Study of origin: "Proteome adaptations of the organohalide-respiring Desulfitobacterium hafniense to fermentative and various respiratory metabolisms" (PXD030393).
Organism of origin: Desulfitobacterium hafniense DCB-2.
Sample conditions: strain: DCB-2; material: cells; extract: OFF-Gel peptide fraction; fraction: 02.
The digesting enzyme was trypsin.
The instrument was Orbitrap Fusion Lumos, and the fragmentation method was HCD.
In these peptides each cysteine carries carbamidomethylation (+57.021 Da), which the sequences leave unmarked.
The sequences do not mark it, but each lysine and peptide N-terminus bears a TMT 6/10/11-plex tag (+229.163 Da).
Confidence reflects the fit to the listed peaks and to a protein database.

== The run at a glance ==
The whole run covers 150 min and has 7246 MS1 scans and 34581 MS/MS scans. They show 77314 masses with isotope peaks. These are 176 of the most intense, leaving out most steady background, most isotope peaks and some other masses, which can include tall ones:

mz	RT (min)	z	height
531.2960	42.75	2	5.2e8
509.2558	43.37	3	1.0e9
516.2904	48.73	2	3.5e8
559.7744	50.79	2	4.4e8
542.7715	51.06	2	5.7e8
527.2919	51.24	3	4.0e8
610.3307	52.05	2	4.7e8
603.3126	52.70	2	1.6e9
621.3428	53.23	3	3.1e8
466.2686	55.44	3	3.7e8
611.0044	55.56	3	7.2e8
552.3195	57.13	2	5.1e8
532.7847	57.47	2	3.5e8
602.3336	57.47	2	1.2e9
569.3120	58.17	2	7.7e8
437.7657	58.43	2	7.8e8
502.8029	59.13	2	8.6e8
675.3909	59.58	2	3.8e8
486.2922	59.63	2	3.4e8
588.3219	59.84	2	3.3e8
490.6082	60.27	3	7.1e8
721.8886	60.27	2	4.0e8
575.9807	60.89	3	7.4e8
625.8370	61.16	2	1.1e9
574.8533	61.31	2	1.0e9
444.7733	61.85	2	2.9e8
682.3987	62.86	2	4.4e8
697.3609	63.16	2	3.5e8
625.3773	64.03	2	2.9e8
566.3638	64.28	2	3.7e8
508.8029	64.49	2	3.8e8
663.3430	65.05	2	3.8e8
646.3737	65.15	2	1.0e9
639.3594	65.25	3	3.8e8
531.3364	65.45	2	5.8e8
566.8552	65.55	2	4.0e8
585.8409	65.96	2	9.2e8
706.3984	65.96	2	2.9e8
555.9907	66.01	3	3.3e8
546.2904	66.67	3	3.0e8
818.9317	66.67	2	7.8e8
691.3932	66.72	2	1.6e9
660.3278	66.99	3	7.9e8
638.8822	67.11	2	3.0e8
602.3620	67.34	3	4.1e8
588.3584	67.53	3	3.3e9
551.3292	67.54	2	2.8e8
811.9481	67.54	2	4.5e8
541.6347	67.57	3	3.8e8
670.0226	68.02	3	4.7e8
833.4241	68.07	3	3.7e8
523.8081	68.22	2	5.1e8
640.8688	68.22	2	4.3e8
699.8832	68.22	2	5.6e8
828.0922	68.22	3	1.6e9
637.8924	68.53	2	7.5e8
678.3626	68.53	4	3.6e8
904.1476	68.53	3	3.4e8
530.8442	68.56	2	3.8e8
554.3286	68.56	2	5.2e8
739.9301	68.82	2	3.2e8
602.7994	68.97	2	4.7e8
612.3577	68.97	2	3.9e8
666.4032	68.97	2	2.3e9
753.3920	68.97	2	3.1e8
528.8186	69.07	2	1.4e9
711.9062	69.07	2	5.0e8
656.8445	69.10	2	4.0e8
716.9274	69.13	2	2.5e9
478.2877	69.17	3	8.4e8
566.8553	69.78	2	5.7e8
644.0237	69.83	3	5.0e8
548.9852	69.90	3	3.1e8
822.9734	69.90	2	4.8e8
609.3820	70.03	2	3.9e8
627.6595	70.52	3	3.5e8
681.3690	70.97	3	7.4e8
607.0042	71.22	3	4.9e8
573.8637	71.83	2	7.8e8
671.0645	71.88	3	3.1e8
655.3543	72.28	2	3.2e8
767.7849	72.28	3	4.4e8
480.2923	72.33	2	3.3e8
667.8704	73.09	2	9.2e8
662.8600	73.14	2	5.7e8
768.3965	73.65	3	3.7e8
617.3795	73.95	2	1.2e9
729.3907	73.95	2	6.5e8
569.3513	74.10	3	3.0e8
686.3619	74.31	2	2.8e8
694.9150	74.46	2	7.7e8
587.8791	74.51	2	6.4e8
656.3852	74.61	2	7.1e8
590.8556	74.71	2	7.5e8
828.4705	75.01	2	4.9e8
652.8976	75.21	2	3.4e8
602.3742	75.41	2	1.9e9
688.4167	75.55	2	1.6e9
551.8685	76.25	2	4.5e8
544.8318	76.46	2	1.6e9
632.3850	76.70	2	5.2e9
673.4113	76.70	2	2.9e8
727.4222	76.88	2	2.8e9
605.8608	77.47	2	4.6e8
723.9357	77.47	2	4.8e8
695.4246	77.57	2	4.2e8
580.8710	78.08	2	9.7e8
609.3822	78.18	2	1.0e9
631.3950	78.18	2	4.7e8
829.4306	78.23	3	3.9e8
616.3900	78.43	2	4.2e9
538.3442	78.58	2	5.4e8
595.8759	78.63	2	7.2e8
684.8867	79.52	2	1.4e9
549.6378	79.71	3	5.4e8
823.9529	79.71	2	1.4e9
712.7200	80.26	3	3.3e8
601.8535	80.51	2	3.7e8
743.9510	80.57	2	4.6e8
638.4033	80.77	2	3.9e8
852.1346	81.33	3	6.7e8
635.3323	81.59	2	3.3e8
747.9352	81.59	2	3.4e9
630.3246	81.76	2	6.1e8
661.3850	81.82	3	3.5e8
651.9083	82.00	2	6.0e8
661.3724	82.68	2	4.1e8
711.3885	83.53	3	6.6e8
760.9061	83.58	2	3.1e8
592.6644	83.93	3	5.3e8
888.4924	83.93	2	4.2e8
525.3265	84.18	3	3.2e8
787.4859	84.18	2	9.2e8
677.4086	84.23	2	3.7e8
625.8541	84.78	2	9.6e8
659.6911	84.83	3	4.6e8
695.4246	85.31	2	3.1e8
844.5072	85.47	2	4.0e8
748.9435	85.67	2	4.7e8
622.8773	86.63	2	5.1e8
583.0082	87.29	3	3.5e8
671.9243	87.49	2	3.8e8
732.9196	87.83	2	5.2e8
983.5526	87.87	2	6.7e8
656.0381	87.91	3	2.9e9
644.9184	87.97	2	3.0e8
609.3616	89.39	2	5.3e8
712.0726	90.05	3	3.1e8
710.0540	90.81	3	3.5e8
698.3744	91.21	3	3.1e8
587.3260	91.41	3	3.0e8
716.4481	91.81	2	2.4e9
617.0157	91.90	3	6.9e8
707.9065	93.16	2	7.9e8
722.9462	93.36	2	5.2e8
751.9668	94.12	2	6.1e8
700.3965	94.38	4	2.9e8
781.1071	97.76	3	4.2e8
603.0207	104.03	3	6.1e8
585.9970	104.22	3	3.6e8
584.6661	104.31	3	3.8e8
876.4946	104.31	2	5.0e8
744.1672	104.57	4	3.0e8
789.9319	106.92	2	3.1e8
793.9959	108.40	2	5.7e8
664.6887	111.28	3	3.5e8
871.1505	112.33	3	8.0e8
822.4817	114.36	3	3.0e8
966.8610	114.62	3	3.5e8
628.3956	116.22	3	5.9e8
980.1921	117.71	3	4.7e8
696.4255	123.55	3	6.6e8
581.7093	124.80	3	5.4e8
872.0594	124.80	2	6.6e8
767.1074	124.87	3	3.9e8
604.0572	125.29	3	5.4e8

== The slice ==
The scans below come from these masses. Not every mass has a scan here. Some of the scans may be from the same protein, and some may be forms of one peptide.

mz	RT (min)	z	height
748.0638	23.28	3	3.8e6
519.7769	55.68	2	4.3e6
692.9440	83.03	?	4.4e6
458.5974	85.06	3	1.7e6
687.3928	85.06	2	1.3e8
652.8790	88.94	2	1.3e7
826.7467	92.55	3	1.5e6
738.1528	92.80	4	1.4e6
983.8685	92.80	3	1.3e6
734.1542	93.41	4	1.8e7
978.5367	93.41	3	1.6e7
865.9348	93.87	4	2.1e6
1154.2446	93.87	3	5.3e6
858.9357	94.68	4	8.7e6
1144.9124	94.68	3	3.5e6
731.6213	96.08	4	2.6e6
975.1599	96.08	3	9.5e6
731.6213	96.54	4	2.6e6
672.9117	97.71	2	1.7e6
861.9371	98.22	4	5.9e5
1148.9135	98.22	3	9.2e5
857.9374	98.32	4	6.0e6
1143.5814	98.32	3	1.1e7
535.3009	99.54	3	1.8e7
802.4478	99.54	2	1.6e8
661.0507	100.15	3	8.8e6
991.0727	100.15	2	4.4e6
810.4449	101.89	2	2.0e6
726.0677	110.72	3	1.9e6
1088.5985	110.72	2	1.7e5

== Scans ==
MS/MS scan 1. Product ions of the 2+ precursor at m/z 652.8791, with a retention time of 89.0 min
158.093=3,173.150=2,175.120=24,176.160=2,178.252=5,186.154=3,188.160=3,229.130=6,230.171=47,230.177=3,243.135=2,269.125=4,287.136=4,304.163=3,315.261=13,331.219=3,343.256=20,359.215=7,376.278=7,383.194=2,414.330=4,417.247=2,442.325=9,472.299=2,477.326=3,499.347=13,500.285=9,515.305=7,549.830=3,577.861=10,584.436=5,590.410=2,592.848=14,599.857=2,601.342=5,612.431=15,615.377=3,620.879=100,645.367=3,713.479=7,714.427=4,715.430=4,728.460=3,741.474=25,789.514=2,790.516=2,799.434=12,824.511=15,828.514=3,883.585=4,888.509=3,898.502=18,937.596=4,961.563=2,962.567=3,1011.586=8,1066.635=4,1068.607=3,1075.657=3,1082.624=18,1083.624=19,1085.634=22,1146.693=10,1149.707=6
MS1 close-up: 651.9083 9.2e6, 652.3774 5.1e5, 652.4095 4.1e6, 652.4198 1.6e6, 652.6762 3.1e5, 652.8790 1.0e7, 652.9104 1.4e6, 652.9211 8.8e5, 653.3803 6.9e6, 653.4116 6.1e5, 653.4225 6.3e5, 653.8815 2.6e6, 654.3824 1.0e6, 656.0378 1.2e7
Ions assigned: y(1) = 175.120; y(2) = 304.163; y(3) = 417.247; b(1) = 343.256; b(2) = 442.325; b(3) = 499.347; b(4) = 612.431; b(5) = 741.474; b(6) = 888.509; y(1)-NH3 = 158.093; y(2)-NH3 = 287.136; y(4)-CH4SO = 500.285; y(7)-CH4SO = 799.434; y(8)-CH4SO = 898.502; b(6)-CH4SO = 824.511; b(7)-CH4SO = 937.596; b(8)-CH4SO = 1066.635; a(1) = 315.261; a(2) = 414.330; a(4) = 584.436; a(5) = 713.479; precursor-CH4SO++ = 620.879; cleaved tag = 230.171
Best match: LVGLEM[+15.9949]IER
How sure: near certain, 99%

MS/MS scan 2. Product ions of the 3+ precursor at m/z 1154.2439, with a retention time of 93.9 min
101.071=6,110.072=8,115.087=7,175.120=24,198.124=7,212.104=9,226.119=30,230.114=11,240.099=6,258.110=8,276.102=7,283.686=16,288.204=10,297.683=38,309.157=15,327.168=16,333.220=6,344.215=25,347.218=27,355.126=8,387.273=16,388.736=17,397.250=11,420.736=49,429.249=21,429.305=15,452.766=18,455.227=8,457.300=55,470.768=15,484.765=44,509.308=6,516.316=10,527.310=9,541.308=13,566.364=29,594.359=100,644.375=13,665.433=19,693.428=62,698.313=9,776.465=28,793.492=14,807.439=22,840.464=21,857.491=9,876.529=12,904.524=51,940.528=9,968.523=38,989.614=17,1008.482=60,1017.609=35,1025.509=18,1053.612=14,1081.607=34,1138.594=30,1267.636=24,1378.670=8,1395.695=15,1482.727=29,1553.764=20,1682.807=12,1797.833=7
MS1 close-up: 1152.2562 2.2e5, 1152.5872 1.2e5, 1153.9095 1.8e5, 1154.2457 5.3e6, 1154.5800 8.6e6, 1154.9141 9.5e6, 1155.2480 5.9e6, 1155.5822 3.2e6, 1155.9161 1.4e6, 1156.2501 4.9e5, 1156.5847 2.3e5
Ions assigned: y(1) = 175.120; y(2) = 288.204; y(3) = 387.273; y(4) = 516.316; y(5) = 644.375; y(6) = 807.439; y(7) = 1025.509; y(8) = 1138.594; y(9) = 1267.636; y(10) = 1395.695; y(11) = 1482.727; y(12) = 1553.764; y(13) = 1682.807; y(14) = 1797.833; b(1) = 344.215; b(2) = 457.300; b(3) = 594.359; b(3)++ = 297.683; b(4) = 693.428; b(4)++ = 347.218; b(5) = 840.464; b(5)++ = 420.736; b(6) = 968.523; b(6)++ = 484.765; b(7) = 1081.607; b(7)++ = 541.308; y(7)-NH3 = 1008.482; y(10)-NH3 = 1378.670; b(5)-CH4SO = 776.465; b(6)-CH4SO = 904.524; b(7)-CH4SO = 1017.609; a(2) = 429.305; a(3) = 566.364; a(4) = 665.433; a(6) = 940.528; a(7) = 1053.612; int. PQ-CO = 198.124; int. QT-H2O = 212.104; int. PQ = 226.119; int. QT = 230.114; int. QE-H2O = 240.099; int. QE = 258.110; int. M[+15.9949]Q = 276.102; int. PQT-H2O = 309.157; int. PQT = 327.168; int. PQTQ = 455.227; int. PQTQQD = 698.313; immonium Q = 101.071; immonium H = 110.072
Best match: NLHVM[+15.9949]QLPQTQQDEASQELW[+31.9898]YQEVLR
How sure: very likely, 90%

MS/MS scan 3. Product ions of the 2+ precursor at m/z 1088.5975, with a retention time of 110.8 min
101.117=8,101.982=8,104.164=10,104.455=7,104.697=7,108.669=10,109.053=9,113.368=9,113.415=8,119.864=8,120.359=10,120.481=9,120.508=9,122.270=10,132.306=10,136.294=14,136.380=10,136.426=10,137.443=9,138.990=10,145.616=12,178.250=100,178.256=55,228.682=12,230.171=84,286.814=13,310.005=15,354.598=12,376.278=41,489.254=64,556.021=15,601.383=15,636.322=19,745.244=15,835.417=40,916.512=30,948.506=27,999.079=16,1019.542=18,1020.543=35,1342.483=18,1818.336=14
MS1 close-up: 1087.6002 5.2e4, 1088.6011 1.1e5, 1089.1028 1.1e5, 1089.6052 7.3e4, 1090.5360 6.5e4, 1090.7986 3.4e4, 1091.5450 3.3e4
Ions assigned: y(1) = 376.278; y(6) = 916.512; b(3) = 489.254; b(4) = 636.322; b(6) = 835.417; b(7) = 948.506; b(8) = 1019.542; cleaved tag = 230.171
Best match: SGDFAQLALQGPWAEK
How sure: very likely, 90%

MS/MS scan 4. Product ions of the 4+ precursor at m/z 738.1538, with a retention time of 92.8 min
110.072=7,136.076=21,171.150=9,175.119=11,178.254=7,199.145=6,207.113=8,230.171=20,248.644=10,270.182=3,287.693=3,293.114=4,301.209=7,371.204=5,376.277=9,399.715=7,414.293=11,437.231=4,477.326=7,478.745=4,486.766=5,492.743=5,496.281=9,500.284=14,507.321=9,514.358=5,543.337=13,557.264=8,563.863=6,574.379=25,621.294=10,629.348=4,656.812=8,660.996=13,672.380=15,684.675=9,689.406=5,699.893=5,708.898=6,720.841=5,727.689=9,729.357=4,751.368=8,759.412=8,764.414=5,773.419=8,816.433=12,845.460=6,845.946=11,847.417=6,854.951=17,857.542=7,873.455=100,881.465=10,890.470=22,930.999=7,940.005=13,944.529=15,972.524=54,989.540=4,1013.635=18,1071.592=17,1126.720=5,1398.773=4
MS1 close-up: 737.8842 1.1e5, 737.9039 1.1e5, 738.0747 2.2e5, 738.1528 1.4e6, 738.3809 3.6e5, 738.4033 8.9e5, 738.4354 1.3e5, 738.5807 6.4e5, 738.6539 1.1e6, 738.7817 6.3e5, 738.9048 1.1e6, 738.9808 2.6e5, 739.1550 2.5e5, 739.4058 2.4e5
Ions assigned: no assignments
Best match: unknown

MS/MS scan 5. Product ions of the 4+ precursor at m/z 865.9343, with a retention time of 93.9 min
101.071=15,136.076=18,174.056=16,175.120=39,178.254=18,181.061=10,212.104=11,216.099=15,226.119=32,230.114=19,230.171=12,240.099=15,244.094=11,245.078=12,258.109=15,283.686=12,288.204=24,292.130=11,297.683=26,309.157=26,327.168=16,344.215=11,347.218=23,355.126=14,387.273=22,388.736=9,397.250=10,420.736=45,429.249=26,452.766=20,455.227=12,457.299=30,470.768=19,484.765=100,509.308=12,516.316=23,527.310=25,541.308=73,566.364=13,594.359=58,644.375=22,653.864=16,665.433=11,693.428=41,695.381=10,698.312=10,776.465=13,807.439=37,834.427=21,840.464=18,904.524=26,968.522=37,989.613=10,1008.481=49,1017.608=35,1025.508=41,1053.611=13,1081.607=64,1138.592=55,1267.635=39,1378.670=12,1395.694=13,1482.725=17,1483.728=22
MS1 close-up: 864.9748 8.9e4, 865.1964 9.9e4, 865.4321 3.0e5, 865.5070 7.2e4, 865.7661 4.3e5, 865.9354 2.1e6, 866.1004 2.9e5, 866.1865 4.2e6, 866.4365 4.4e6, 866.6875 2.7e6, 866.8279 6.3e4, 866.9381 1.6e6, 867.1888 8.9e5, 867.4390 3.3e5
Same neutral mass as scan 2, at another charge and at about the same time. Recurring here: scan 2's y(4), y(5), y(6), y(7), y(8), y(9), y(10) and y(11).
Ions assigned: y(1) = 175.120; y(2) = 288.204; y(3) = 387.273; y(4) = 516.316; y(5) = 644.375; y(6) = 807.439; y(7) = 1025.508; y(8) = 1138.592; y(9) = 1267.635; y(10) = 1395.694; y(11) = 1482.725; b(1) = 344.215; b(2) = 457.299; b(3) = 594.359; b(3)++ = 297.683; b(4) = 693.428; b(4)++ = 347.218; b(5) = 840.464; b(5)++ = 420.736; b(6) = 968.522; b(6)++ = 484.765; b(7) = 1081.607; b(7)++ = 541.308; b(9)++ = 653.864; y(7)-NH3 = 1008.481; y(10)-NH3 = 1378.670; b(5)-CH4SO = 776.465; b(6)-CH4SO = 904.524; b(7)-CH4SO = 1017.608; b(10)-H2O++ = 695.381; a(3) = 566.364; a(4) = 665.433; a(7) = 1053.611; int. QT-H2O = 212.104; int. SQ = 216.099; int. PQ = 226.119; int. QT = 230.114; int. QE-H2O = 240.099; int. QD = 244.094; int. DE = 245.078; int. QE = 258.109; int. YQ = 292.130; int. PQT-H2O = 309.157; int. PQT = 327.168; int. PQTQ = 455.227; int. PQTQQD = 698.312; immonium Q = 101.071; immonium Y = 136.076; cleaved tag = 230.171; y(11) isotope = 1483.728
Best match: NLHVM[+15.9949]QLPQTQQDEASQELW[+31.9898]YQEVLR
How sure: very likely, 90%

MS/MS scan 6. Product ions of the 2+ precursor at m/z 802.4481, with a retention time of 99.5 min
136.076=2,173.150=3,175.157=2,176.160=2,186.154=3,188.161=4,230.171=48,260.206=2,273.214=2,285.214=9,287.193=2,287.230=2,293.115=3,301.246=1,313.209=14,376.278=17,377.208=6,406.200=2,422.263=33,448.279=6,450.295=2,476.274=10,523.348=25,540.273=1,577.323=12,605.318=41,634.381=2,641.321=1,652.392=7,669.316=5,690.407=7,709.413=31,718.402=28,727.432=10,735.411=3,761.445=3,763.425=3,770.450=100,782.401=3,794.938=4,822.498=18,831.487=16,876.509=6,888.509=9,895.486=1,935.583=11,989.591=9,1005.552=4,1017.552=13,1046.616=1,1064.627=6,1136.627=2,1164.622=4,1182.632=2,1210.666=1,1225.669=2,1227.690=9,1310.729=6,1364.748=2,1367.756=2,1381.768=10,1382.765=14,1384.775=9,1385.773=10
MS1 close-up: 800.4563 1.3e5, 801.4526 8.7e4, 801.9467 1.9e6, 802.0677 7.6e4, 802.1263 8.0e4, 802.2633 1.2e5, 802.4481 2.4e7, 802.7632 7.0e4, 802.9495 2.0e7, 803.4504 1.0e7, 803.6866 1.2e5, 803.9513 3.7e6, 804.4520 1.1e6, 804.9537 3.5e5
Ions assigned: y(1) = 376.278; y(2) = 523.348; y(3) = 652.392; y(4) = 709.413; y(5) = 822.498; y(6) = 935.583; y(7) = 1064.627; y(8) = 1227.690; b(1) = 377.208; b(2) = 540.273; b(3) = 669.316; b(4) = 782.401; b(5) = 895.486; y(3)-H2O = 634.381; y(7)-H2O = 1046.616; y(8)-NH3 = 1210.666; b(2)-CH4SO = 476.274; b(3)-CH4SO = 605.318; b(4)-CH4SO = 718.402; b(5)-CH4SO = 831.487; b(6)-CH4SO = 888.509; b(7)-CH4SO = 1017.552; b(8)-CH4SO = 1164.622; a(3) = 641.321; precursor-CH4SO++ = 770.450; int. YEL = 406.200; immonium Y = 136.076; cleaved tag = 230.171
Best match: M[+15.9949]YELLGEFK
How sure: near certain, 99%

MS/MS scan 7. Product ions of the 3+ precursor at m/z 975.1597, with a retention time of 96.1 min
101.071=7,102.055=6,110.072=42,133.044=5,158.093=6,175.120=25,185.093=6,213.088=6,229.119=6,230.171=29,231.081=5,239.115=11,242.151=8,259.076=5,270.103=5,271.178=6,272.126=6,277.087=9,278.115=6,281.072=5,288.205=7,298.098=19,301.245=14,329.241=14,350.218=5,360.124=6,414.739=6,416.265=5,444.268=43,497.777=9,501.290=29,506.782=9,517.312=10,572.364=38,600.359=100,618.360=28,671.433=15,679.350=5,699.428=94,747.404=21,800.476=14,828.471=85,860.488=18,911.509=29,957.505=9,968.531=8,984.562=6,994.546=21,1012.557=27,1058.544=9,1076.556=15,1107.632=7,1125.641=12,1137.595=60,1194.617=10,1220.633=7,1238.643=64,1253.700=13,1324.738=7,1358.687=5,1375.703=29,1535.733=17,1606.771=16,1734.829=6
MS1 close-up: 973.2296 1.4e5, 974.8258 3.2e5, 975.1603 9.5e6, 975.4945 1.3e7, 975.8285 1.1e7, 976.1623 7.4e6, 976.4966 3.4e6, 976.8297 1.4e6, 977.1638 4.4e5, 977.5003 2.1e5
Ions assigned: y(1) = 175.120; y(2) = 288.205; y(3) = 416.265; y(4) = 517.312; y(5) = 618.360; y(6) = 747.404; y(7) = 860.488; y(9) = 1137.595; y(10) = 1238.643; y(11) = 1375.703; y(12) = 1535.733; y(13) = 1606.771; y(14) = 1734.829; b(1) = 329.241; b(2) = 444.268; b(3) = 501.290; b(4) = 600.359; b(5) = 699.428; b(6) = 828.471; b(8) = 1076.556; y(1)-NH3 = 158.093; y(2)-NH3 = 271.178; y(10)-H2O = 1220.633; y(11)-NH3 = 1358.687; y(11)-H2O++ = 679.350; b(7)-CH4SO = 911.509; b(7)-H2O = 957.505; b(8)-CH4SO = 1012.557; b(8)-H2O = 1058.544; b(9)-CH4SO = 1125.641; b(10)-CH4SO = 1253.700; b(11)-CH4SO = 1324.738; a(1) = 301.245; a(4) = 572.364; a(5) = 671.433; a(6) = 800.476; int. VE = 229.119; int. HT = 239.115; int. LQ = 242.151; int. EM[+15.9949]-H2O = 259.076; int. CH-CO = 270.103; int. DGV = 272.126; int. EM[+15.9949] = 277.087; int. YN = 278.115; int. CH = 298.098; immonium Q = 101.071; immonium E = 102.055; immonium H = 110.072; immonium C(cam) = 133.044; cleaved tag = 230.171
Best match: VDGVVEM[+15.9949]TLQACHTYNLETTQIR
How sure: very likely, 95%

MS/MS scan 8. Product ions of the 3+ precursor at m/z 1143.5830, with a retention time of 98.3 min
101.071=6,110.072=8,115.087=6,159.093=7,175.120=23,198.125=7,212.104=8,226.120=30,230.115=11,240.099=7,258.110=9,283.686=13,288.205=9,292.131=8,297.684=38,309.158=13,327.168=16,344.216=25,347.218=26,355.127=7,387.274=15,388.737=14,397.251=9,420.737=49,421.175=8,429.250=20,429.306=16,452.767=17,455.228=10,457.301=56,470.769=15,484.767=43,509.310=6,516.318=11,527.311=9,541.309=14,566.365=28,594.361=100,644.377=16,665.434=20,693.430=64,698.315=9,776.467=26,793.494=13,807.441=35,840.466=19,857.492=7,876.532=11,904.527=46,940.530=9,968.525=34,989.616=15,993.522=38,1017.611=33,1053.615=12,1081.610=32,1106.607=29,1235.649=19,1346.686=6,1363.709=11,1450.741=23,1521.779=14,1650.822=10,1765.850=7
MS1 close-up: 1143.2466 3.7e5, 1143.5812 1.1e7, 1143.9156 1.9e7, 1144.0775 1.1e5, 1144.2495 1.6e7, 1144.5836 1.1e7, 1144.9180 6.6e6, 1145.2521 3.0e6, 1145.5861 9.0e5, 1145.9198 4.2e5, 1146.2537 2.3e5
Compared with scan 5, the neutral mass is about 31.98 Da lighter. Shared peaks include that scan's b(7), b(7)++, y(1), y(2), y(3), y(4), y(5) and y(6). Moved by the same mass: that scan's y(7) to 993.522, y(8) to 1106.607, y(9) to 1235.649, y(10) to 1363.709, y(11) to 1450.741.
Ions assigned: y(1) = 175.120; y(2) = 288.205; y(3) = 387.274; y(4) = 516.318; y(5) = 644.377; y(6) = 807.441; y(7) = 993.522; y(8) = 1106.607; y(9) = 1235.649; y(10) = 1363.709; y(11) = 1450.741; y(12) = 1521.779; y(13) = 1650.822; y(14) = 1765.850; b(1) = 344.216; b(2) = 457.301; b(3) = 594.361; b(3)++ = 297.684; b(4) = 693.430; b(4)++ = 347.218; b(5) = 840.466; b(5)++ = 420.737; b(6) = 968.525; b(6)++ = 484.767; b(7) = 1081.610; b(7)++ = 541.309; y(10)-NH3 = 1346.686; b(5)-CH4SO = 776.467; b(6)-CH4SO = 904.527; b(7)-CH4SO = 1017.611; a(2) = 429.306; a(3) = 566.365; a(4) = 665.434; a(6) = 940.530; a(7) = 1053.615; int. PQ-CO = 198.125; int. QT-H2O = 212.104; int. PQ = 226.120; int. QT = 230.115; int. QE-H2O = 240.099; int. QE = 258.110; int. YQ = 292.131; int. PQT-H2O = 309.158; int. PQT = 327.168; int. YQE = 421.175; int. PQTQ = 455.228; int. PQTQQD = 698.315; immonium Q = 101.071; immonium H = 110.072; immonium W = 159.093
Best match: NLHVM[+15.9949]QLPQTQQDEASQELWYQEVLR
How sure: near certain, 99%

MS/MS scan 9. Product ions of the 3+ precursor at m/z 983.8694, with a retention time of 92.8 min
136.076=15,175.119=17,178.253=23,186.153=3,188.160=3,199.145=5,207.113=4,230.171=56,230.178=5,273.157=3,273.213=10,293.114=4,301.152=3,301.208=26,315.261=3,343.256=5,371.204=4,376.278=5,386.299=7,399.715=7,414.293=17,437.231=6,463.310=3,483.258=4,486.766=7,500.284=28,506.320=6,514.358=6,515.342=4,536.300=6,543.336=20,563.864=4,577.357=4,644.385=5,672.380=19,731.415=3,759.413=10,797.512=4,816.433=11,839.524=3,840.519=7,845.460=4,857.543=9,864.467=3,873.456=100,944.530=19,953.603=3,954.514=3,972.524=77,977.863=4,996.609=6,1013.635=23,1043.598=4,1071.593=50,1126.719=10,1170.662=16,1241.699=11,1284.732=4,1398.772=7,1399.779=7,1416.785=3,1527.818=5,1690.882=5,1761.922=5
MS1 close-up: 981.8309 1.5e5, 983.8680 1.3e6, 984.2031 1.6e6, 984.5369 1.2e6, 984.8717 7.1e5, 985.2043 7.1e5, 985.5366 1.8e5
Ions assigned: no assignments
Best match: none found

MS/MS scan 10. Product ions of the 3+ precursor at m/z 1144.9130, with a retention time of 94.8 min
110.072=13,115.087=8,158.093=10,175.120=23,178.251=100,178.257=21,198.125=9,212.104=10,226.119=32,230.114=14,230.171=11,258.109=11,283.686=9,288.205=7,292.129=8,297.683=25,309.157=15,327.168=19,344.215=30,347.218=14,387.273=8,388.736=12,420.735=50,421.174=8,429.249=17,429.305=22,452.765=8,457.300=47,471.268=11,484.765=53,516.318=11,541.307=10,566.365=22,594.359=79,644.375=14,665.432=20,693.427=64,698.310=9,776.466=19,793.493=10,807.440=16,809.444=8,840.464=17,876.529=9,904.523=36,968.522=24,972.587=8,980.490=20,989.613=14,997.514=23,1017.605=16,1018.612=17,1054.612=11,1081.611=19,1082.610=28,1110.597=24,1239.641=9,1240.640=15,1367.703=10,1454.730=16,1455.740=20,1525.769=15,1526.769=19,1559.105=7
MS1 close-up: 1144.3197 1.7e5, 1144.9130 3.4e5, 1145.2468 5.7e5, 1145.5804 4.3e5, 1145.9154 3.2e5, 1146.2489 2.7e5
Against scan 8, this peptide measures about 3.99 Da heavier. Shared peaks include that scan's b(7), b(7)++, y(1), y(2), y(3), y(4), y(5) and y(6). Moved by the same mass: scan 8's y(7) to 997.514, y(8) to 1110.597, y(9) to 1239.641, y(10) to 1367.703, y(11) to 1454.730.
Ions assigned: y(1) = 175.120; y(2) = 288.205; y(3) = 387.273; y(4) = 516.318; y(5) = 644.375; y(6) = 807.440; y(7) = 997.514; y(8) = 1110.597; y(9) = 1239.641; y(10) = 1367.703; y(11) = 1454.730; y(12) = 1525.769; b(1) = 344.215; b(2) = 457.300; b(3) = 594.359; b(3)++ = 297.683; b(4) = 693.427; b(4)++ = 347.218; b(5) = 840.464; b(5)++ = 420.735; b(6) = 968.522; b(6)++ = 484.765; b(7) = 1081.611; b(7)++ = 541.307; y(1)-NH3 = 158.093; y(7)-NH3 = 980.490; b(5)-CH4SO = 776.466; b(6)-CH4SO = 904.523; b(7)-CH4SO = 1017.605; a(2) = 429.305; a(3) = 566.365; a(4) = 665.432; int. PQ-CO = 198.125; int. QT-H2O = 212.104; int. PQ = 226.119; int. QT = 230.114; int. QE = 258.109; int. YQ = 292.129; int. PQT-H2O = 309.157; int. PQT = 327.168; int. YQE = 421.174; int. PQTQQD = 698.310; immonium H = 110.072; cleaved tag = 230.171; b(7)-CH4SO isotope = 1018.612; y(11) isotope = 1455.740; y(12) isotope = 1526.769
Best match: NLHVM[+15.9949]QLPQTQQDEASQELW[+3.9949]YQEVLR
How sure: very likely, 90%

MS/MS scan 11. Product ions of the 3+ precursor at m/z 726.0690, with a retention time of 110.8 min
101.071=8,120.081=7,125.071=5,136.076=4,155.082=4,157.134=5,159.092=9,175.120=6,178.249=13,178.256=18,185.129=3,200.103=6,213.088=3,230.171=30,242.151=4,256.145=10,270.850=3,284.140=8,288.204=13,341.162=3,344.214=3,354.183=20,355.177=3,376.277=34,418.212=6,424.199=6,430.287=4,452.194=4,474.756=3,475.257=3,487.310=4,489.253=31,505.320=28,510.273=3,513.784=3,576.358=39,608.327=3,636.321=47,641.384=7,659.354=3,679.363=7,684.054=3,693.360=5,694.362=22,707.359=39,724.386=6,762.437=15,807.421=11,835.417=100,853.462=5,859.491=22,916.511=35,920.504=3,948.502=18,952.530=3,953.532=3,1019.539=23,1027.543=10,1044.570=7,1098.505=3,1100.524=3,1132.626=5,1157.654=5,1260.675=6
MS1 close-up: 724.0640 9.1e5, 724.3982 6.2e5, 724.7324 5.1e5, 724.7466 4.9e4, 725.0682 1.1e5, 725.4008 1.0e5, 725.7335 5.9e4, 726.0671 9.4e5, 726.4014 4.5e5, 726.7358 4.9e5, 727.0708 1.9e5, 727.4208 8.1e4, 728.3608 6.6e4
The same neutral mass as scan 3, at another charge and at about the same time. Recurring here: scan 3's b(3), b(4), b(6), b(7), b(8), y(1) and y(6).
Ions assigned: y(1) = 376.277; y(2) = 505.320; y(3) = 576.358; y(4) = 762.437; y(5) = 859.491; y(6) = 916.511; y(7) = 1044.570; y(8) = 1157.654; b(3) = 489.253; b(4) = 636.321; b(5) = 707.359; b(6) = 835.417; b(7) = 948.502; b(8) = 1019.539; b(9) = 1132.626; b(10) = 1260.675; y(2)-H2O = 487.310; y(7)-NH3 = 1027.543; y(7)-H2O++ = 513.784; a(4) = 608.327; a(5) = 679.363; a(6) = 807.421; a(7) = 920.504; int. GP = 155.082; int. LA-CO = 157.134; int. LA = 185.129; int. AQ = 200.103; int. QL = 242.151; int. PW-CO = 256.145; int. PW = 284.140; int. GPW = 341.162; int. PWA = 355.177; immonium Q = 101.071; immonium F = 120.081; immonium W = 159.092; cleaved tag = 230.171
Best match: SGDFAQLALQGPWAEK
How sure: near certain, 99%

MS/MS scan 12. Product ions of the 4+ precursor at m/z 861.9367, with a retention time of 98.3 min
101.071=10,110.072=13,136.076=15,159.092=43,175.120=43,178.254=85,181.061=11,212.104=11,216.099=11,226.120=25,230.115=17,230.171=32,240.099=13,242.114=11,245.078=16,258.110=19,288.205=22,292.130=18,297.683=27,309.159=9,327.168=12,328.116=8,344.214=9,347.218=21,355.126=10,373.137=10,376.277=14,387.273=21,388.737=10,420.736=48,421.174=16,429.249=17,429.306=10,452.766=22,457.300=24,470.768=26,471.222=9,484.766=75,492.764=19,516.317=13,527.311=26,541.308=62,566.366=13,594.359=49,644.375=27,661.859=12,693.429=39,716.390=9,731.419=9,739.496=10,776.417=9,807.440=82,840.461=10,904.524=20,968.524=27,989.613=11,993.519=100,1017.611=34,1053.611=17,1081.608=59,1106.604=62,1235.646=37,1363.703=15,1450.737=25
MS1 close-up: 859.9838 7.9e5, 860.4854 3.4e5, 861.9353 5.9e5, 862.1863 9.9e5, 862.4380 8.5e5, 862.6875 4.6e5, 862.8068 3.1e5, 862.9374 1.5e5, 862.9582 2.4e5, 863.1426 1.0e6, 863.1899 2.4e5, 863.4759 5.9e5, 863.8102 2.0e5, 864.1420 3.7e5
Relative to scan 5, this peptide measures about 15.99 Da lighter. Shared peaks include that scan's b(4), b(4)++, y(1), y(2), y(3), y(4), y(5) and y(6).
Ions assigned: y(1) = 175.120; y(2) = 288.205; y(3) = 387.273; y(4) = 516.317; y(5) = 644.375; y(6) = 807.440; y(7) = 993.519; y(8) = 1106.604; y(9) = 1235.646; y(10) = 1363.703; y(11) = 1450.737; b(1) = 344.214; b(2) = 457.300; b(3) = 594.359; b(3)++ = 297.683; b(4) = 693.429; b(4)++ = 347.218; b(6)++ = 492.764; b(9)++ = 661.859; b(11)++ = 776.417; a(2) = 429.306; a(3) = 566.366; int. QT-H2O = 212.104; int. SQ = 216.099; int. PQ = 226.120; int. QT = 230.115; int. QE-H2O = 240.099; int. DE = 245.078; int. QE = 258.110; int. YQ = 292.130; int. PQT-H2O = 309.159; int. PQT = 327.168; int. QDE-H2O = 355.126; int. QDE = 373.137; int. YQE = 421.174; immonium Q = 101.071; immonium H = 110.072; immonium Y = 136.076; immonium W = 159.092; cleaved tag = 230.171
Best match: NLHVM[+31.9898]QLPQTQQDEASQELWYQEVLR
How sure: very likely, 90%

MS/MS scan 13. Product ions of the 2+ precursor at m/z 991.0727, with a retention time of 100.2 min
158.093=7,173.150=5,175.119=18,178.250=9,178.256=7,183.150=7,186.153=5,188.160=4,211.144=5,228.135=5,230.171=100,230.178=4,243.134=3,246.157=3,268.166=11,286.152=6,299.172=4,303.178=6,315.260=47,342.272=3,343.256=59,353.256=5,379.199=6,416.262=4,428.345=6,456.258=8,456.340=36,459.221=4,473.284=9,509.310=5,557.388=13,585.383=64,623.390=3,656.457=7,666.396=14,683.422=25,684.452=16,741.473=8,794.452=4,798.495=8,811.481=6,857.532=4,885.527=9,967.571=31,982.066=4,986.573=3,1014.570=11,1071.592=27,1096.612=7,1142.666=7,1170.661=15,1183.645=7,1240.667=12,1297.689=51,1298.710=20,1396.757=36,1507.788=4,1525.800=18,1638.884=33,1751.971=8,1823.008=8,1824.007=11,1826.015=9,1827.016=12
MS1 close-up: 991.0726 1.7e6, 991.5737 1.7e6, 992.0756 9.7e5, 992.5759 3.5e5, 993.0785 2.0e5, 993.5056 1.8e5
Ions assigned: y(1) = 175.119; y(2) = 246.157; y(3) = 303.178; y(4) = 416.262; y(5) = 473.284; y(7) = 683.422; y(8) = 811.481; y(10) = 967.571; y(11) = 1096.612; y(12) = 1183.645; y(13) = 1240.667; y(14) = 1297.689; y(15) = 1396.757; y(16) = 1525.800; y(17) = 1638.884; b(1) = 343.256; b(2) = 456.340; b(3) = 585.383; b(4) = 684.452; b(5) = 741.473; b(6) = 798.495; b(7) = 885.527; b(8) = 1014.570; b(9) = 1071.592; b(10) = 1170.661; b(11) = 1298.710; y(1)-NH3 = 158.093; y(3)-NH3 = 286.152; y(5)-NH3 = 456.258; y(7)-NH3 = 666.396; y(8)-NH3 = 794.452; y(16)-H2O = 1507.788; a(1) = 315.260; a(2) = 428.345; a(3) = 557.388; a(4) = 656.457; a(7) = 857.532; a(8) = 986.573; a(10) = 1142.666; precursor-H2O++ = 982.066; int. PI-CO = 183.150; int. PI = 211.144; int. VQ = 228.135; int. LE = 243.134; int. PIG = 268.166; int. GLGA = 299.172; int. PIGLGA = 509.310; cleaved tag = 230.171
Best match: ILEVGGSEGVQPIGLGAR
How sure: near certain, 99%

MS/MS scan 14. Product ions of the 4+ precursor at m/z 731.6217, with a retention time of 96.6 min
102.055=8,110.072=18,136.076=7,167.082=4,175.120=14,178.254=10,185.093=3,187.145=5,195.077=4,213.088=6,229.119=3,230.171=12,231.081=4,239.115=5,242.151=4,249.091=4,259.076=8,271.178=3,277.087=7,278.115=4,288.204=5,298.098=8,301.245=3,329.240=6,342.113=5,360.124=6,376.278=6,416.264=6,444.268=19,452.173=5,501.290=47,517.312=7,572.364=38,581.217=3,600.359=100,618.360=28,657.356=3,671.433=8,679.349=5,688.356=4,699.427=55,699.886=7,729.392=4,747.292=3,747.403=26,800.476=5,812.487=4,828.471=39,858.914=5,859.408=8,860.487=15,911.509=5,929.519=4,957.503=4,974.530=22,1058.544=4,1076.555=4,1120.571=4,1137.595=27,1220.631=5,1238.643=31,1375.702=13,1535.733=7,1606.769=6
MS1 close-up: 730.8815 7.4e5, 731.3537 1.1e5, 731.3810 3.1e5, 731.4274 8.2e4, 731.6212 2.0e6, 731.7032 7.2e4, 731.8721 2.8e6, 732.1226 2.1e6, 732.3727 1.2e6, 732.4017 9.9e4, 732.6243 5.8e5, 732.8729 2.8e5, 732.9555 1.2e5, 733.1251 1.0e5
The same neutral mass as scan 7, at another charge. The peaks in common include scan 7's y(5), y(6), y(7), y(9), y(10), y(11), y(12) and y(13).
Ions assigned: y(1) = 175.120; y(2) = 288.204; y(3) = 416.264; y(4) = 517.312; y(5) = 618.360; y(6) = 747.403; y(7) = 860.487; y(8) = 974.530; y(9) = 1137.595; y(10) = 1238.643; y(11) = 1375.702; y(11)++ = 688.356; y(12) = 1535.733; y(13) = 1606.769; b(1) = 329.240; b(2) = 444.268; b(3) = 501.290; b(4) = 600.359; b(5) = 699.427; b(6) = 828.471; b(8) = 1076.555; y(2)-NH3 = 271.178; y(6)-H2O = 729.392; y(9)-NH3 = 1120.571; y(10)-H2O = 1220.631; y(11)-H2O++ = 679.349; y(14)-H2O++ = 858.914; y(14)-NH3++ = 859.408; b(7)-CH4SO = 911.509; b(7)-H2O = 957.503; b(8)-H2O = 1058.544; a(1) = 301.245; a(4) = 572.364; a(5) = 671.433; a(6) = 800.476; int. VE = 229.119; int. M[+15.9949]T-H2O = 231.081; int. HT = 239.115; int. LQ = 242.151; int. M[+15.9949]T = 249.091; int. EM[+15.9949]-H2O = 259.076; int. EM[+15.9949] = 277.087; int. YN = 278.115; int. CH = 298.098; immonium E = 102.055; immonium H = 110.072; immonium Y = 136.076; cleaved tag = 230.171
Best match: VDGVVEM[+15.9949]TLQACHTYNLETTQIR
How sure: likely, 65%
Runners-up: VDGVVETM[+15.9949]LQACHTYNLETTQIR (long shot, 35%)

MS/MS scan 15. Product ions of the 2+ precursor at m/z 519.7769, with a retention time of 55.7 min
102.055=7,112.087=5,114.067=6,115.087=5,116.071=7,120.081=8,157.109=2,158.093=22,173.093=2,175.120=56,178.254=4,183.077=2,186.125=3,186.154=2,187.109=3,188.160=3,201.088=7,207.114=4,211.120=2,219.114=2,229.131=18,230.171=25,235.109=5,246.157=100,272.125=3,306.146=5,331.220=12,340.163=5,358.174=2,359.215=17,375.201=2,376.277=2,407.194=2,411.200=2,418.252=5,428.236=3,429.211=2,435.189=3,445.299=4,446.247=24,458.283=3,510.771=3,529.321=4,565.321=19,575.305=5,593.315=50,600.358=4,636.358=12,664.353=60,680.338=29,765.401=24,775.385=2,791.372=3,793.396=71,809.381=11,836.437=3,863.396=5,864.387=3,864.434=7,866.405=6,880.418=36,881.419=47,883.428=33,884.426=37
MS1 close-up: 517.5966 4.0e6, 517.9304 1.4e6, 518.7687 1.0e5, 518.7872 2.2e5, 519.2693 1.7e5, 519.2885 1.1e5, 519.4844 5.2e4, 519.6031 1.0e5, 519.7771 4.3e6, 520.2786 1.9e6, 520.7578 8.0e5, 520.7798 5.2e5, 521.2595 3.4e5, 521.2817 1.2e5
Ions assigned: y(1) = 175.120; y(2) = 246.157; y(3) = 375.201; y(6) = 680.338; b(1) = 359.215; b(2) = 446.247; b(3) = 593.315; b(4) = 664.353; b(5) = 793.396; b(6) = 864.434; y(1)-H2O = 157.109; y(1)-NH3 = 158.093; y(2)-NH3 = 229.131; y(3)-NH3 = 358.174; y(4)-NH3 = 429.211; b(2)-H2O = 428.236; b(3)-H2O = 575.305; b(5)-H2O = 775.385; a(1) = 331.220; a(2) = 418.252; a(3) = 565.321; a(4) = 636.358; a(5) = 765.401; a(6) = 836.437; precursor-H2O++ = 510.771; int. AE-CO = 173.093; int. AE-H2O = 183.077; int. AE = 201.088; int. SF-CO = 207.114; int. FA = 219.114; int. SF = 235.109; int. AEA = 272.125; int. SFA = 306.146; int. SFAE = 435.189; immonium E = 102.055; immonium R-NH3 = 112.087; immonium F = 120.081; cleaved tag = 230.171
Best match: ESFAEAR
How sure: near certain, 99%

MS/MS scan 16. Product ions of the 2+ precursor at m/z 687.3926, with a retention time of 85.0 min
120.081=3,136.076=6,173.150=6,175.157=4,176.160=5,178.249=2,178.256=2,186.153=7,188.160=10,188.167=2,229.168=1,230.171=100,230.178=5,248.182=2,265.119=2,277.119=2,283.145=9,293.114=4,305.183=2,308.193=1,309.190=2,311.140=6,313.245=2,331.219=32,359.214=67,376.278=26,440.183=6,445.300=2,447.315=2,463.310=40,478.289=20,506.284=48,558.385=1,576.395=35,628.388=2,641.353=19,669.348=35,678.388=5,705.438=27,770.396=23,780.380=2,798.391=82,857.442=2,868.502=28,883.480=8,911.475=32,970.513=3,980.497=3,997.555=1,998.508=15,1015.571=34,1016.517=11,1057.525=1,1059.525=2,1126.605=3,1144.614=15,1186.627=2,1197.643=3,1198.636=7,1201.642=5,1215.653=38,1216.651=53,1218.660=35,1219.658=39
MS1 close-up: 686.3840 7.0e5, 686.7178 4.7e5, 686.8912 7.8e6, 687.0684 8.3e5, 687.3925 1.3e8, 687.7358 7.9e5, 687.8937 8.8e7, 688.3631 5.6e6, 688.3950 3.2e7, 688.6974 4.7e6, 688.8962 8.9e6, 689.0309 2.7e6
Ions assigned: y(1) = 376.278; y(2) = 463.310; y(3) = 576.395; y(4) = 705.438; y(5) = 868.502; y(6) = 1015.571; b(1) = 359.214; b(2) = 506.284; b(3) = 669.348; b(4) = 798.391; b(5) = 911.475; b(6) = 998.508; y(2)-H2O = 445.300; y(3)-H2O = 558.385; y(6)-H2O = 997.555; b(4)-H2O = 780.380; b(6)-H2O = 980.497; a(1) = 331.219; a(2) = 478.289; a(3) = 641.353; a(4) = 770.396; a(5) = 883.480; a(6) = 970.513; precursor-H2O++ = 678.388; int. YE-CO = 265.119; int. FY-CO = 283.145; int. YE = 293.114; int. FY = 311.140; int. FYE = 440.183; immonium F = 120.081; immonium Y = 136.076; cleaved tag = 230.171
Best match: EFYELSK
How sure: near certain, 99%

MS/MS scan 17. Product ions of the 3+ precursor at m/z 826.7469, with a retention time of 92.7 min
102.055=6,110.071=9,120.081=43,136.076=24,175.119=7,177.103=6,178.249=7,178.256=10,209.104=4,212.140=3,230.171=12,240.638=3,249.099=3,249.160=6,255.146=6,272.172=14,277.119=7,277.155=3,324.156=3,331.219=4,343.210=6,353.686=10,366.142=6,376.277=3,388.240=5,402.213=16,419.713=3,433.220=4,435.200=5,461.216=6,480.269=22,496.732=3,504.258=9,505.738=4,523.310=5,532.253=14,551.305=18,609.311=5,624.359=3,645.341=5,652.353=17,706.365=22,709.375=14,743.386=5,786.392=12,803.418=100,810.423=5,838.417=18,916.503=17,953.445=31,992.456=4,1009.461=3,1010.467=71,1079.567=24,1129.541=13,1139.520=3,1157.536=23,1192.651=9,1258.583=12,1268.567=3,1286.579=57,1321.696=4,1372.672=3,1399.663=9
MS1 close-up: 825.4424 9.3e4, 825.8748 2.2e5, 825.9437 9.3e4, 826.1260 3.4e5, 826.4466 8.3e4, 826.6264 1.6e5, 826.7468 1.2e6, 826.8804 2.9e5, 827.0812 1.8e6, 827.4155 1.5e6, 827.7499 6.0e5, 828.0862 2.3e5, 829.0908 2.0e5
Ions assigned: y(1) = 175.119; y(2) = 272.172; y(3) = 343.210; y(4) = 480.269; y(4)++ = 240.638; y(5) = 609.311; y(6) = 706.365; y(6)++ = 353.686; y(7) = 803.418; y(7)++ = 402.213; y(8) = 916.503; y(9) = 1079.567; y(10) = 1192.651; y(11) = 1321.696; b(1) = 331.219; b(2) = 388.240; b(3) = 551.305; b(4) = 652.353; b(5) = 709.375; b(6) = 838.417; b(7) = 953.445; b(8) = 1010.467; b(9) = 1157.536; b(10) = 1286.579; b(11) = 1399.663; y(2)-NH3 = 255.146; y(7)-NH3 = 786.392; b(8)-H2O = 992.456; b(9)-H2O = 1139.520; b(10)-H2O = 1268.567; a(3) = 523.310; a(4) = 624.359; a(6) = 810.423; a(9) = 1129.541; a(10) = 1258.583; int. HA = 209.104; int. IY-CO = 249.160; int. FE = 277.119; int. IY = 277.155; int. PPE = 324.156; int. PEHA = 435.200; int. PPEH = 461.216; int. PPEHA = 532.253; immonium E = 102.055; immonium H = 110.071; immonium F = 120.081; immonium Y = 136.076; cleaved tag = 230.171
Best match: TGYTGEDGFEIYLPPEHAPR
How sure: near certain, 99%

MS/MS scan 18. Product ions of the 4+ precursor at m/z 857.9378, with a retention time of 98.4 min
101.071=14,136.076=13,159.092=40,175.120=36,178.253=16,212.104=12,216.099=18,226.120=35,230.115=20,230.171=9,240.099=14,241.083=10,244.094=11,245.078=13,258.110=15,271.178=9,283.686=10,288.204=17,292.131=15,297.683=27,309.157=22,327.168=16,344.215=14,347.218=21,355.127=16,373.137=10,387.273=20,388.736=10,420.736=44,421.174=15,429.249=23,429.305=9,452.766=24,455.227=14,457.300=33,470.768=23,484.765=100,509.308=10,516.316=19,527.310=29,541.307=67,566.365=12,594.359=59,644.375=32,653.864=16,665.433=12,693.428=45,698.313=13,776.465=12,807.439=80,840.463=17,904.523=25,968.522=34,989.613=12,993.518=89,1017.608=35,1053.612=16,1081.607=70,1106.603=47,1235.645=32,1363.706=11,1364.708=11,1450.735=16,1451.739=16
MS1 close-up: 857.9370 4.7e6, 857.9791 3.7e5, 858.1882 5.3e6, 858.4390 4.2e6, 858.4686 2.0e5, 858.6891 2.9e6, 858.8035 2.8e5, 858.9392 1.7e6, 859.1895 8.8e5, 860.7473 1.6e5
Same neutral mass as scan 8, in a different charge state and at about the same time. Shared peaks include scan 8's y(4), y(5), y(6), y(7), y(8), y(9), y(10) and y(11).
Ions assigned: y(1) = 175.120; y(2) = 288.204; y(3) = 387.273; y(4) = 516.316; y(5) = 644.375; y(6) = 807.439; y(7) = 993.518; y(8) = 1106.603; y(9) = 1235.645; y(10) = 1363.706; y(11) = 1450.735; b(1) = 344.215; b(2) = 457.300; b(3) = 594.359; b(3)++ = 297.683; b(4) = 693.428; b(4)++ = 347.218; b(5) = 840.463; b(5)++ = 420.736; b(6) = 968.522; b(6)++ = 484.765; b(7) = 1081.607; b(7)++ = 541.307; b(9)++ = 653.864; y(2)-NH3 = 271.178; b(5)-CH4SO = 776.465; b(6)-CH4SO = 904.523; b(7)-CH4SO = 1017.608; a(2) = 429.305; a(3) = 566.365; a(4) = 665.433; a(7) = 1053.612; int. QT-H2O = 212.104; int. SQ = 216.099; int. PQ = 226.120; int. QT = 230.115; int. QE-H2O = 240.099; int. QD = 244.094; int. DE = 245.078; int. QE = 258.110; int. YQ = 292.131; int. PQT-H2O = 309.157; int. PQT = 327.168; int. QDE-H2O = 355.127; int. QDE = 373.137; int. YQE = 421.174; int. PQTQ = 455.227; int. PQTQQD = 698.313; immonium Q = 101.071; immonium Y = 136.076; immonium W = 159.092; cleaved tag = 230.171; y(10) isotope = 1364.708; y(11) isotope = 1451.739
Best match: NLHVM[+15.9949]QLPQTQQDEASQELWYQEVLR
How sure: near certain, 99%

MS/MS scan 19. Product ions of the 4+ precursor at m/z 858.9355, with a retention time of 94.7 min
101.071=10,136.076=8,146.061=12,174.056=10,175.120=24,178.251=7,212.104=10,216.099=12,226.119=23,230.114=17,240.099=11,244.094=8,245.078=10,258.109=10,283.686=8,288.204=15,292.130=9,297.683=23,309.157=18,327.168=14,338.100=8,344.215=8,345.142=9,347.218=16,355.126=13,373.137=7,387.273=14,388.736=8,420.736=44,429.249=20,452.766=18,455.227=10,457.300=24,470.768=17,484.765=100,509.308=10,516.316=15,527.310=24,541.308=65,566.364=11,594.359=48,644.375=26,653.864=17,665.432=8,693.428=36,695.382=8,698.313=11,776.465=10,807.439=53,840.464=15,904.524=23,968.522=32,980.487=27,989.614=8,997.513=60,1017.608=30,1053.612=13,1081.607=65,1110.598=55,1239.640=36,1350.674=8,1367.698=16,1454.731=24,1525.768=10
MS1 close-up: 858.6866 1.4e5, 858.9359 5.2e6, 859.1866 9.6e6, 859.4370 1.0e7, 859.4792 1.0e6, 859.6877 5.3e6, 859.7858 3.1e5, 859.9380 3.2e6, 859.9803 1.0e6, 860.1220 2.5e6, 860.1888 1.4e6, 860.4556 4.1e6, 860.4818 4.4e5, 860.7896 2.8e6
The same neutral mass as scan 10, at another charge and at about the same time. Shared peaks include that scan's y(5), y(6), y(7), y(8), y(9), y(10), y(11) and y(12).
Ions assigned: y(1) = 175.120; y(2) = 288.204; y(3) = 387.273; y(4) = 516.316; y(5) = 644.375; y(6) = 807.439; y(7) = 997.513; y(8) = 1110.598; y(9) = 1239.640; y(10) = 1367.698; y(11) = 1454.731; y(12) = 1525.768; b(1) = 344.215; b(2) = 457.300; b(3) = 594.359; b(3)++ = 297.683; b(4) = 693.428; b(4)++ = 347.218; b(5) = 840.464; b(5)++ = 420.736; b(6) = 968.522; b(6)++ = 484.765; b(7) = 1081.607; b(7)++ = 541.308; b(9)++ = 653.864; y(7)-NH3 = 980.487; y(10)-NH3 = 1350.674; b(5)-CH4SO = 776.465; b(6)-CH4SO = 904.524; b(7)-CH4SO = 1017.608; b(10)-H2O++ = 695.382; a(3) = 566.364; a(4) = 665.432; a(7) = 1053.612; int. QT-H2O = 212.104; int. SQ = 216.099; int. PQ = 226.119; int. QT = 230.114; int. QE-H2O = 240.099; int. QD = 244.094; int. DE = 245.078; int. QE = 258.109; int. YQ = 292.130; int. PQT-H2O = 309.157; int. PQT = 327.168; int. SQE = 345.142; int. QDE-H2O = 355.126; int. QDE = 373.137; int. PQTQ = 455.227; int. PQTQQD = 698.313; immonium Q = 101.071; immonium Y = 136.076
Best match: NLHVM[+15.9949]QLPQTQQDEASQELW[+3.9949]YQEVLR
How sure: very likely, 90%

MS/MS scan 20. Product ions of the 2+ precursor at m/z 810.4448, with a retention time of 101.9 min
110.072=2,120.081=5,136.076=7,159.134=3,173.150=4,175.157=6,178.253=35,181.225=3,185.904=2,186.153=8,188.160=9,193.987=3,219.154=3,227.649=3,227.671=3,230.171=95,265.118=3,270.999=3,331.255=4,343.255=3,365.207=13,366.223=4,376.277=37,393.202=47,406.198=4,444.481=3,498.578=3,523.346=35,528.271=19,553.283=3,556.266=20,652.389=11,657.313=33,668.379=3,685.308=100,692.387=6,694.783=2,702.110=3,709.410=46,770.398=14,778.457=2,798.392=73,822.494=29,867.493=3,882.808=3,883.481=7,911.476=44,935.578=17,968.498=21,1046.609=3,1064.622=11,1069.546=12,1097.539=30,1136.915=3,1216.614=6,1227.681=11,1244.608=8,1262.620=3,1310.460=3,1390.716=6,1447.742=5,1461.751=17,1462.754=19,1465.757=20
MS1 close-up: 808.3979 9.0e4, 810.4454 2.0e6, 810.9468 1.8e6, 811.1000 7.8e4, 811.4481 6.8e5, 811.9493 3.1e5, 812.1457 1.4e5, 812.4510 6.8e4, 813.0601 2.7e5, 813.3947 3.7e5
Against scan 6, the neutral mass is about 15.99 Da heavier. The peaks in common include scan 6's y(1), y(2), y(3), y(4), y(5), y(6), y(7) and y(8). Shifted by that mass: that scan's b(1) to 393.202, b(2) to 556.266, b(3) to 685.308, b(4) to 798.392, b(5) to 911.476.
Ions assigned: y(1) = 376.277; y(2) = 523.346; y(3) = 652.389; y(4) = 709.410; y(5) = 822.494; y(6) = 935.578; y(7) = 1064.622; y(8) = 1227.681; b(1) = 393.202; b(2) = 556.266; b(3) = 685.308; b(4) = 798.392; b(5) = 911.476; b(6) = 968.498; b(7) = 1097.539; b(8) = 1244.608; y(4)-NH3 = 692.387; y(7)-H2O = 1046.609; a(1) = 365.207; a(2) = 528.271; a(3) = 657.313; a(4) = 770.398; a(5) = 883.481; a(7) = 1069.546; a(8) = 1216.614; int. YEL = 406.198; immonium F = 120.081; immonium Y = 136.076; cleaved tag = 230.171
Best match: M[+31.9898]YELLGEFK
How sure: very likely, 90%

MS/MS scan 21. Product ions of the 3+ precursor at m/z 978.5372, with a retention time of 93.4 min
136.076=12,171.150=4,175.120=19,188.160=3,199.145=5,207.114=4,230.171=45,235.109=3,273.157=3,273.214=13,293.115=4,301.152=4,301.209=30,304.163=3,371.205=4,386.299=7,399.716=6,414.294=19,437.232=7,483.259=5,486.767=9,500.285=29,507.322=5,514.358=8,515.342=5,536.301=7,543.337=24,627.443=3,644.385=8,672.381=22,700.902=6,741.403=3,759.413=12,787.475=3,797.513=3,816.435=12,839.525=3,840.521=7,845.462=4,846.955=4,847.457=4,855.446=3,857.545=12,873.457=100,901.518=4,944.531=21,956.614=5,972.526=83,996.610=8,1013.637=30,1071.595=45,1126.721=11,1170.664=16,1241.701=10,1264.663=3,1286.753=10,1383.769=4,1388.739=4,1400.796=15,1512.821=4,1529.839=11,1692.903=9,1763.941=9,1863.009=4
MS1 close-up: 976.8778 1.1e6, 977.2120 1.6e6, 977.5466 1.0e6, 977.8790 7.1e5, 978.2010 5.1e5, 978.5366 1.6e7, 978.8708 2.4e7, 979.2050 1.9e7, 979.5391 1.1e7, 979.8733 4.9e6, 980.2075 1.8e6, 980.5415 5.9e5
Ions assigned: y(1) = 175.120; y(2) = 304.163; y(4) = 500.285; y(5) = 857.545; y(6) = 956.614; y(7) = 1013.637; y(7)++ = 507.322; y(8) = 1126.721; y(9) = 1286.753; y(10) = 1400.796; y(10)++ = 700.902; y(11) = 1529.839; y(12) = 1692.903; y(12)++ = 846.955; y(13) = 1763.941; y(14) = 1863.009; b(1) = 301.209; b(2) = 414.294; b(3) = 543.337; b(4) = 672.381; b(5) = 759.413; b(6) = 816.435; b(7) = 873.457; b(8) = 972.526; b(9) = 1071.595; b(10) = 1170.664; b(11) = 1241.701; y(4)-NH3 = 483.259; y(5)-NH3 = 840.521; y(7)-NH3 = 996.610; y(10)-NH3 = 1383.769; y(11)-NH3 = 1512.821; b(5)-H2O = 741.403; b(7)-H2O = 855.446; a(1) = 273.214; a(2) = 386.299; a(3) = 515.342; a(4) = 644.385; a(7) = 845.462; a(8) = 944.531; int. VV-CO = 171.150; int. VV = 199.145; int. AY-CO = 207.114; int. AY = 235.109; int. YE = 293.115; int. SGGV = 301.152; int. GVK = 514.358; int. IGVK = 627.443; immonium Y = 136.076; cleaved tag = 230.171; y(12)++ isotope = 847.457
Best match: AIEESGGVVVAYENCIGVKPVER
How sure: near certain, 99%

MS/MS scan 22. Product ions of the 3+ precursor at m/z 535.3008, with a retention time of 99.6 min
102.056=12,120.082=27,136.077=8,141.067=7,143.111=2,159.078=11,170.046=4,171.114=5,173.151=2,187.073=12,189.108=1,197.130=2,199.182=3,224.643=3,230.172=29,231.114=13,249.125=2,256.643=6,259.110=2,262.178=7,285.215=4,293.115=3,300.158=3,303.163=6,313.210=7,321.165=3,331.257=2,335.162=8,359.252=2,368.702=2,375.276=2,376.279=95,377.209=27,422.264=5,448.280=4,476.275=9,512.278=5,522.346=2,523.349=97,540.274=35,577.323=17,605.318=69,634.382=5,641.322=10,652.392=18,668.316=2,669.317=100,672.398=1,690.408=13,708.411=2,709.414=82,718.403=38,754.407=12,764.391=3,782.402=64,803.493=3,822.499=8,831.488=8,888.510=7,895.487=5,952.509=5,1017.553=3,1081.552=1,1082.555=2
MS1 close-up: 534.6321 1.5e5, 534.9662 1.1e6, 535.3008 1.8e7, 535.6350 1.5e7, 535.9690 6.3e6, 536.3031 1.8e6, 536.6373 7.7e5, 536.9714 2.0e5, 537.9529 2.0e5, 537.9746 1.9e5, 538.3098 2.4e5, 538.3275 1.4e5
The same neutral mass as scan 6, in a different charge state and at about the same time. Shared peaks include scan 6's b(3), b(4), b(5), y(1), y(2), y(3), y(4) and y(5).
Ions assigned: y(1) = 376.279; y(2) = 523.349; y(2)++ = 262.178; y(3) = 652.392; y(4) = 709.414; y(5) = 822.499; b(1) = 377.209; b(2) = 540.274; b(3) = 669.317; b(4) = 782.402; b(5) = 895.487; b(6) = 952.509; b(7) = 1081.552; y(1)-NH3 = 359.252; y(3)-H2O = 634.382; b(2)-CH4SO = 476.275; b(3)-CH4SO = 605.318; b(4)-CH4SO = 718.403; b(4)-H2O = 764.391; b(5)-CH4SO = 831.488; b(6)-CH4SO = 888.510; b(7)-CH4SO = 1017.553; a(2) = 512.278; a(3) = 641.322; a(4) = 754.407; int. GE-CO = 159.078; int. LG = 171.114; int. GE = 187.073; int. YE = 293.115; int. LGE = 300.158; immonium E = 102.056; immonium F = 120.082; immonium Y = 136.077; cleaved tag = 230.172; b(7) isotope = 1082.555
Best match: M[+15.9949]YELLGEFK
How sure: near certain, 99%

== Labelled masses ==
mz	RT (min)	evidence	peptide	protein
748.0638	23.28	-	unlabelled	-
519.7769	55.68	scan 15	ESFAEAR	2-hydroxyglutaryl-CoA dehydratase D-component (B8FSD9)
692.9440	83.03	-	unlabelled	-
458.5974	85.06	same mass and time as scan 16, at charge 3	EFYELSK	2-hydroxyglutaryl-CoA dehydratase D-component (B8FSD9)
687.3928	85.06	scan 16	EFYELSK	2-hydroxyglutaryl-CoA dehydratase D-component (B8FSD9)
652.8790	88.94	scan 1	LVGLEM[+15.9949]IER	gcvT
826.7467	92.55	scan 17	TGYTGEDGFEIYLPPEHAPR	gcvT
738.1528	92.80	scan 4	unlabelled	-
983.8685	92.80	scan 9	unlabelled	-
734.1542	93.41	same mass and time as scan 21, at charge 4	AIEESGGVVVAYENCIGVKPVER	2-hydroxyglutaryl-CoA dehydratase D-component (B8FSD9)
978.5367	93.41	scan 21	AIEESGGVVVAYENCIGVKPVER	2-hydroxyglutaryl-CoA dehydratase D-component (B8FSD9)
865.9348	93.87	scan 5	NLHVM[+15.9949]QLPQTQQDEASQELW[+31.9898]YQEVLR	2-hydroxyglutaryl-CoA dehydratase D-component (B8FSD9)
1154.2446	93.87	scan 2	NLHVM[+15.9949]QLPQTQQDEASQELW[+31.9898]YQEVLR	2-hydroxyglutaryl-CoA dehydratase D-component (B8FSD9)
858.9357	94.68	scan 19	NLHVM[+15.9949]QLPQTQQDEASQELW[+3.9949]YQEVLR	2-hydroxyglutaryl-CoA dehydratase D-component (B8FSD9)
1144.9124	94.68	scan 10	NLHVM[+15.9949]QLPQTQQDEASQELW[+3.9949]YQEVLR	2-hydroxyglutaryl-CoA dehydratase D-component (B8FSD9)
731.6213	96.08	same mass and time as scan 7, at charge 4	VDGVVEM[+15.9949]TLQACHTYNLETTQIR	2-hydroxyglutaryl-CoA dehydratase D-component (B8FSD9)
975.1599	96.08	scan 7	VDGVVEM[+15.9949]TLQACHTYNLETTQIR	2-hydroxyglutaryl-CoA dehydratase D-component (B8FSD9)
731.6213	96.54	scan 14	VDGVVEM[+15.9949]TLQACHTYNLETTQIR (uncertain)	2-hydroxyglutaryl-CoA dehydratase D-component (B8FSD9), if the peptide is right
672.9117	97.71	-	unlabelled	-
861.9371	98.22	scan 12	NLHVM[+31.9898]QLPQTQQDEASQELWYQEVLR	2-hydroxyglutaryl-CoA dehydratase D-component (B8FSD9)
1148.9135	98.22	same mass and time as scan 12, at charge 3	NLHVM[+31.9898]QLPQTQQDEASQELWYQEVLR	2-hydroxyglutaryl-CoA dehydratase D-component (B8FSD9)
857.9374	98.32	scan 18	NLHVM[+15.9949]QLPQTQQDEASQELWYQEVLR	2-hydroxyglutaryl-CoA dehydratase D-component (B8FSD9)
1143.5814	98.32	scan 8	NLHVM[+15.9949]QLPQTQQDEASQELWYQEVLR	2-hydroxyglutaryl-CoA dehydratase D-component (B8FSD9)
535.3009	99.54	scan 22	M[+15.9949]YELLGEFK	2-hydroxyglutaryl-CoA dehydratase D-component (B8FSD9)
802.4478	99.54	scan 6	M[+15.9949]YELLGEFK	2-hydroxyglutaryl-CoA dehydratase D-component (B8FSD9)
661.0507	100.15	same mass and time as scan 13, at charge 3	ILEVGGSEGVQPIGLGAR	gcvT
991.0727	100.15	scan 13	ILEVGGSEGVQPIGLGAR	gcvT
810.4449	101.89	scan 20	M[+31.9898]YELLGEFK	2-hydroxyglutaryl-CoA dehydratase D-component (B8FSD9)
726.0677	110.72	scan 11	SGDFAQLALQGPWAEK	gcvT
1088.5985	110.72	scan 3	SGDFAQLALQGPWAEK	gcvT

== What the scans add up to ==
- Scans 1, 3, 11, 13 and 17: 4 peptides of Aminomethyltransferase (gcvT, B8FT33). These scans cover residues 141-156, 189-208, 213-230 and 286-294 of its 365 residues.
- Scans 2, 5, 6, 7, 8, 10, 12, 15, 16, 18, 19, 20, 21 and 22: 6 peptides of 2-hydroxyglutaryl-CoA dehydratase D-component (Dhaf_3912, B8FSD9). These scans cover residues 11-17, 113-147, 181-187, 260-282 and 325-347 of its 384 residues. Scan 14 may belong here too.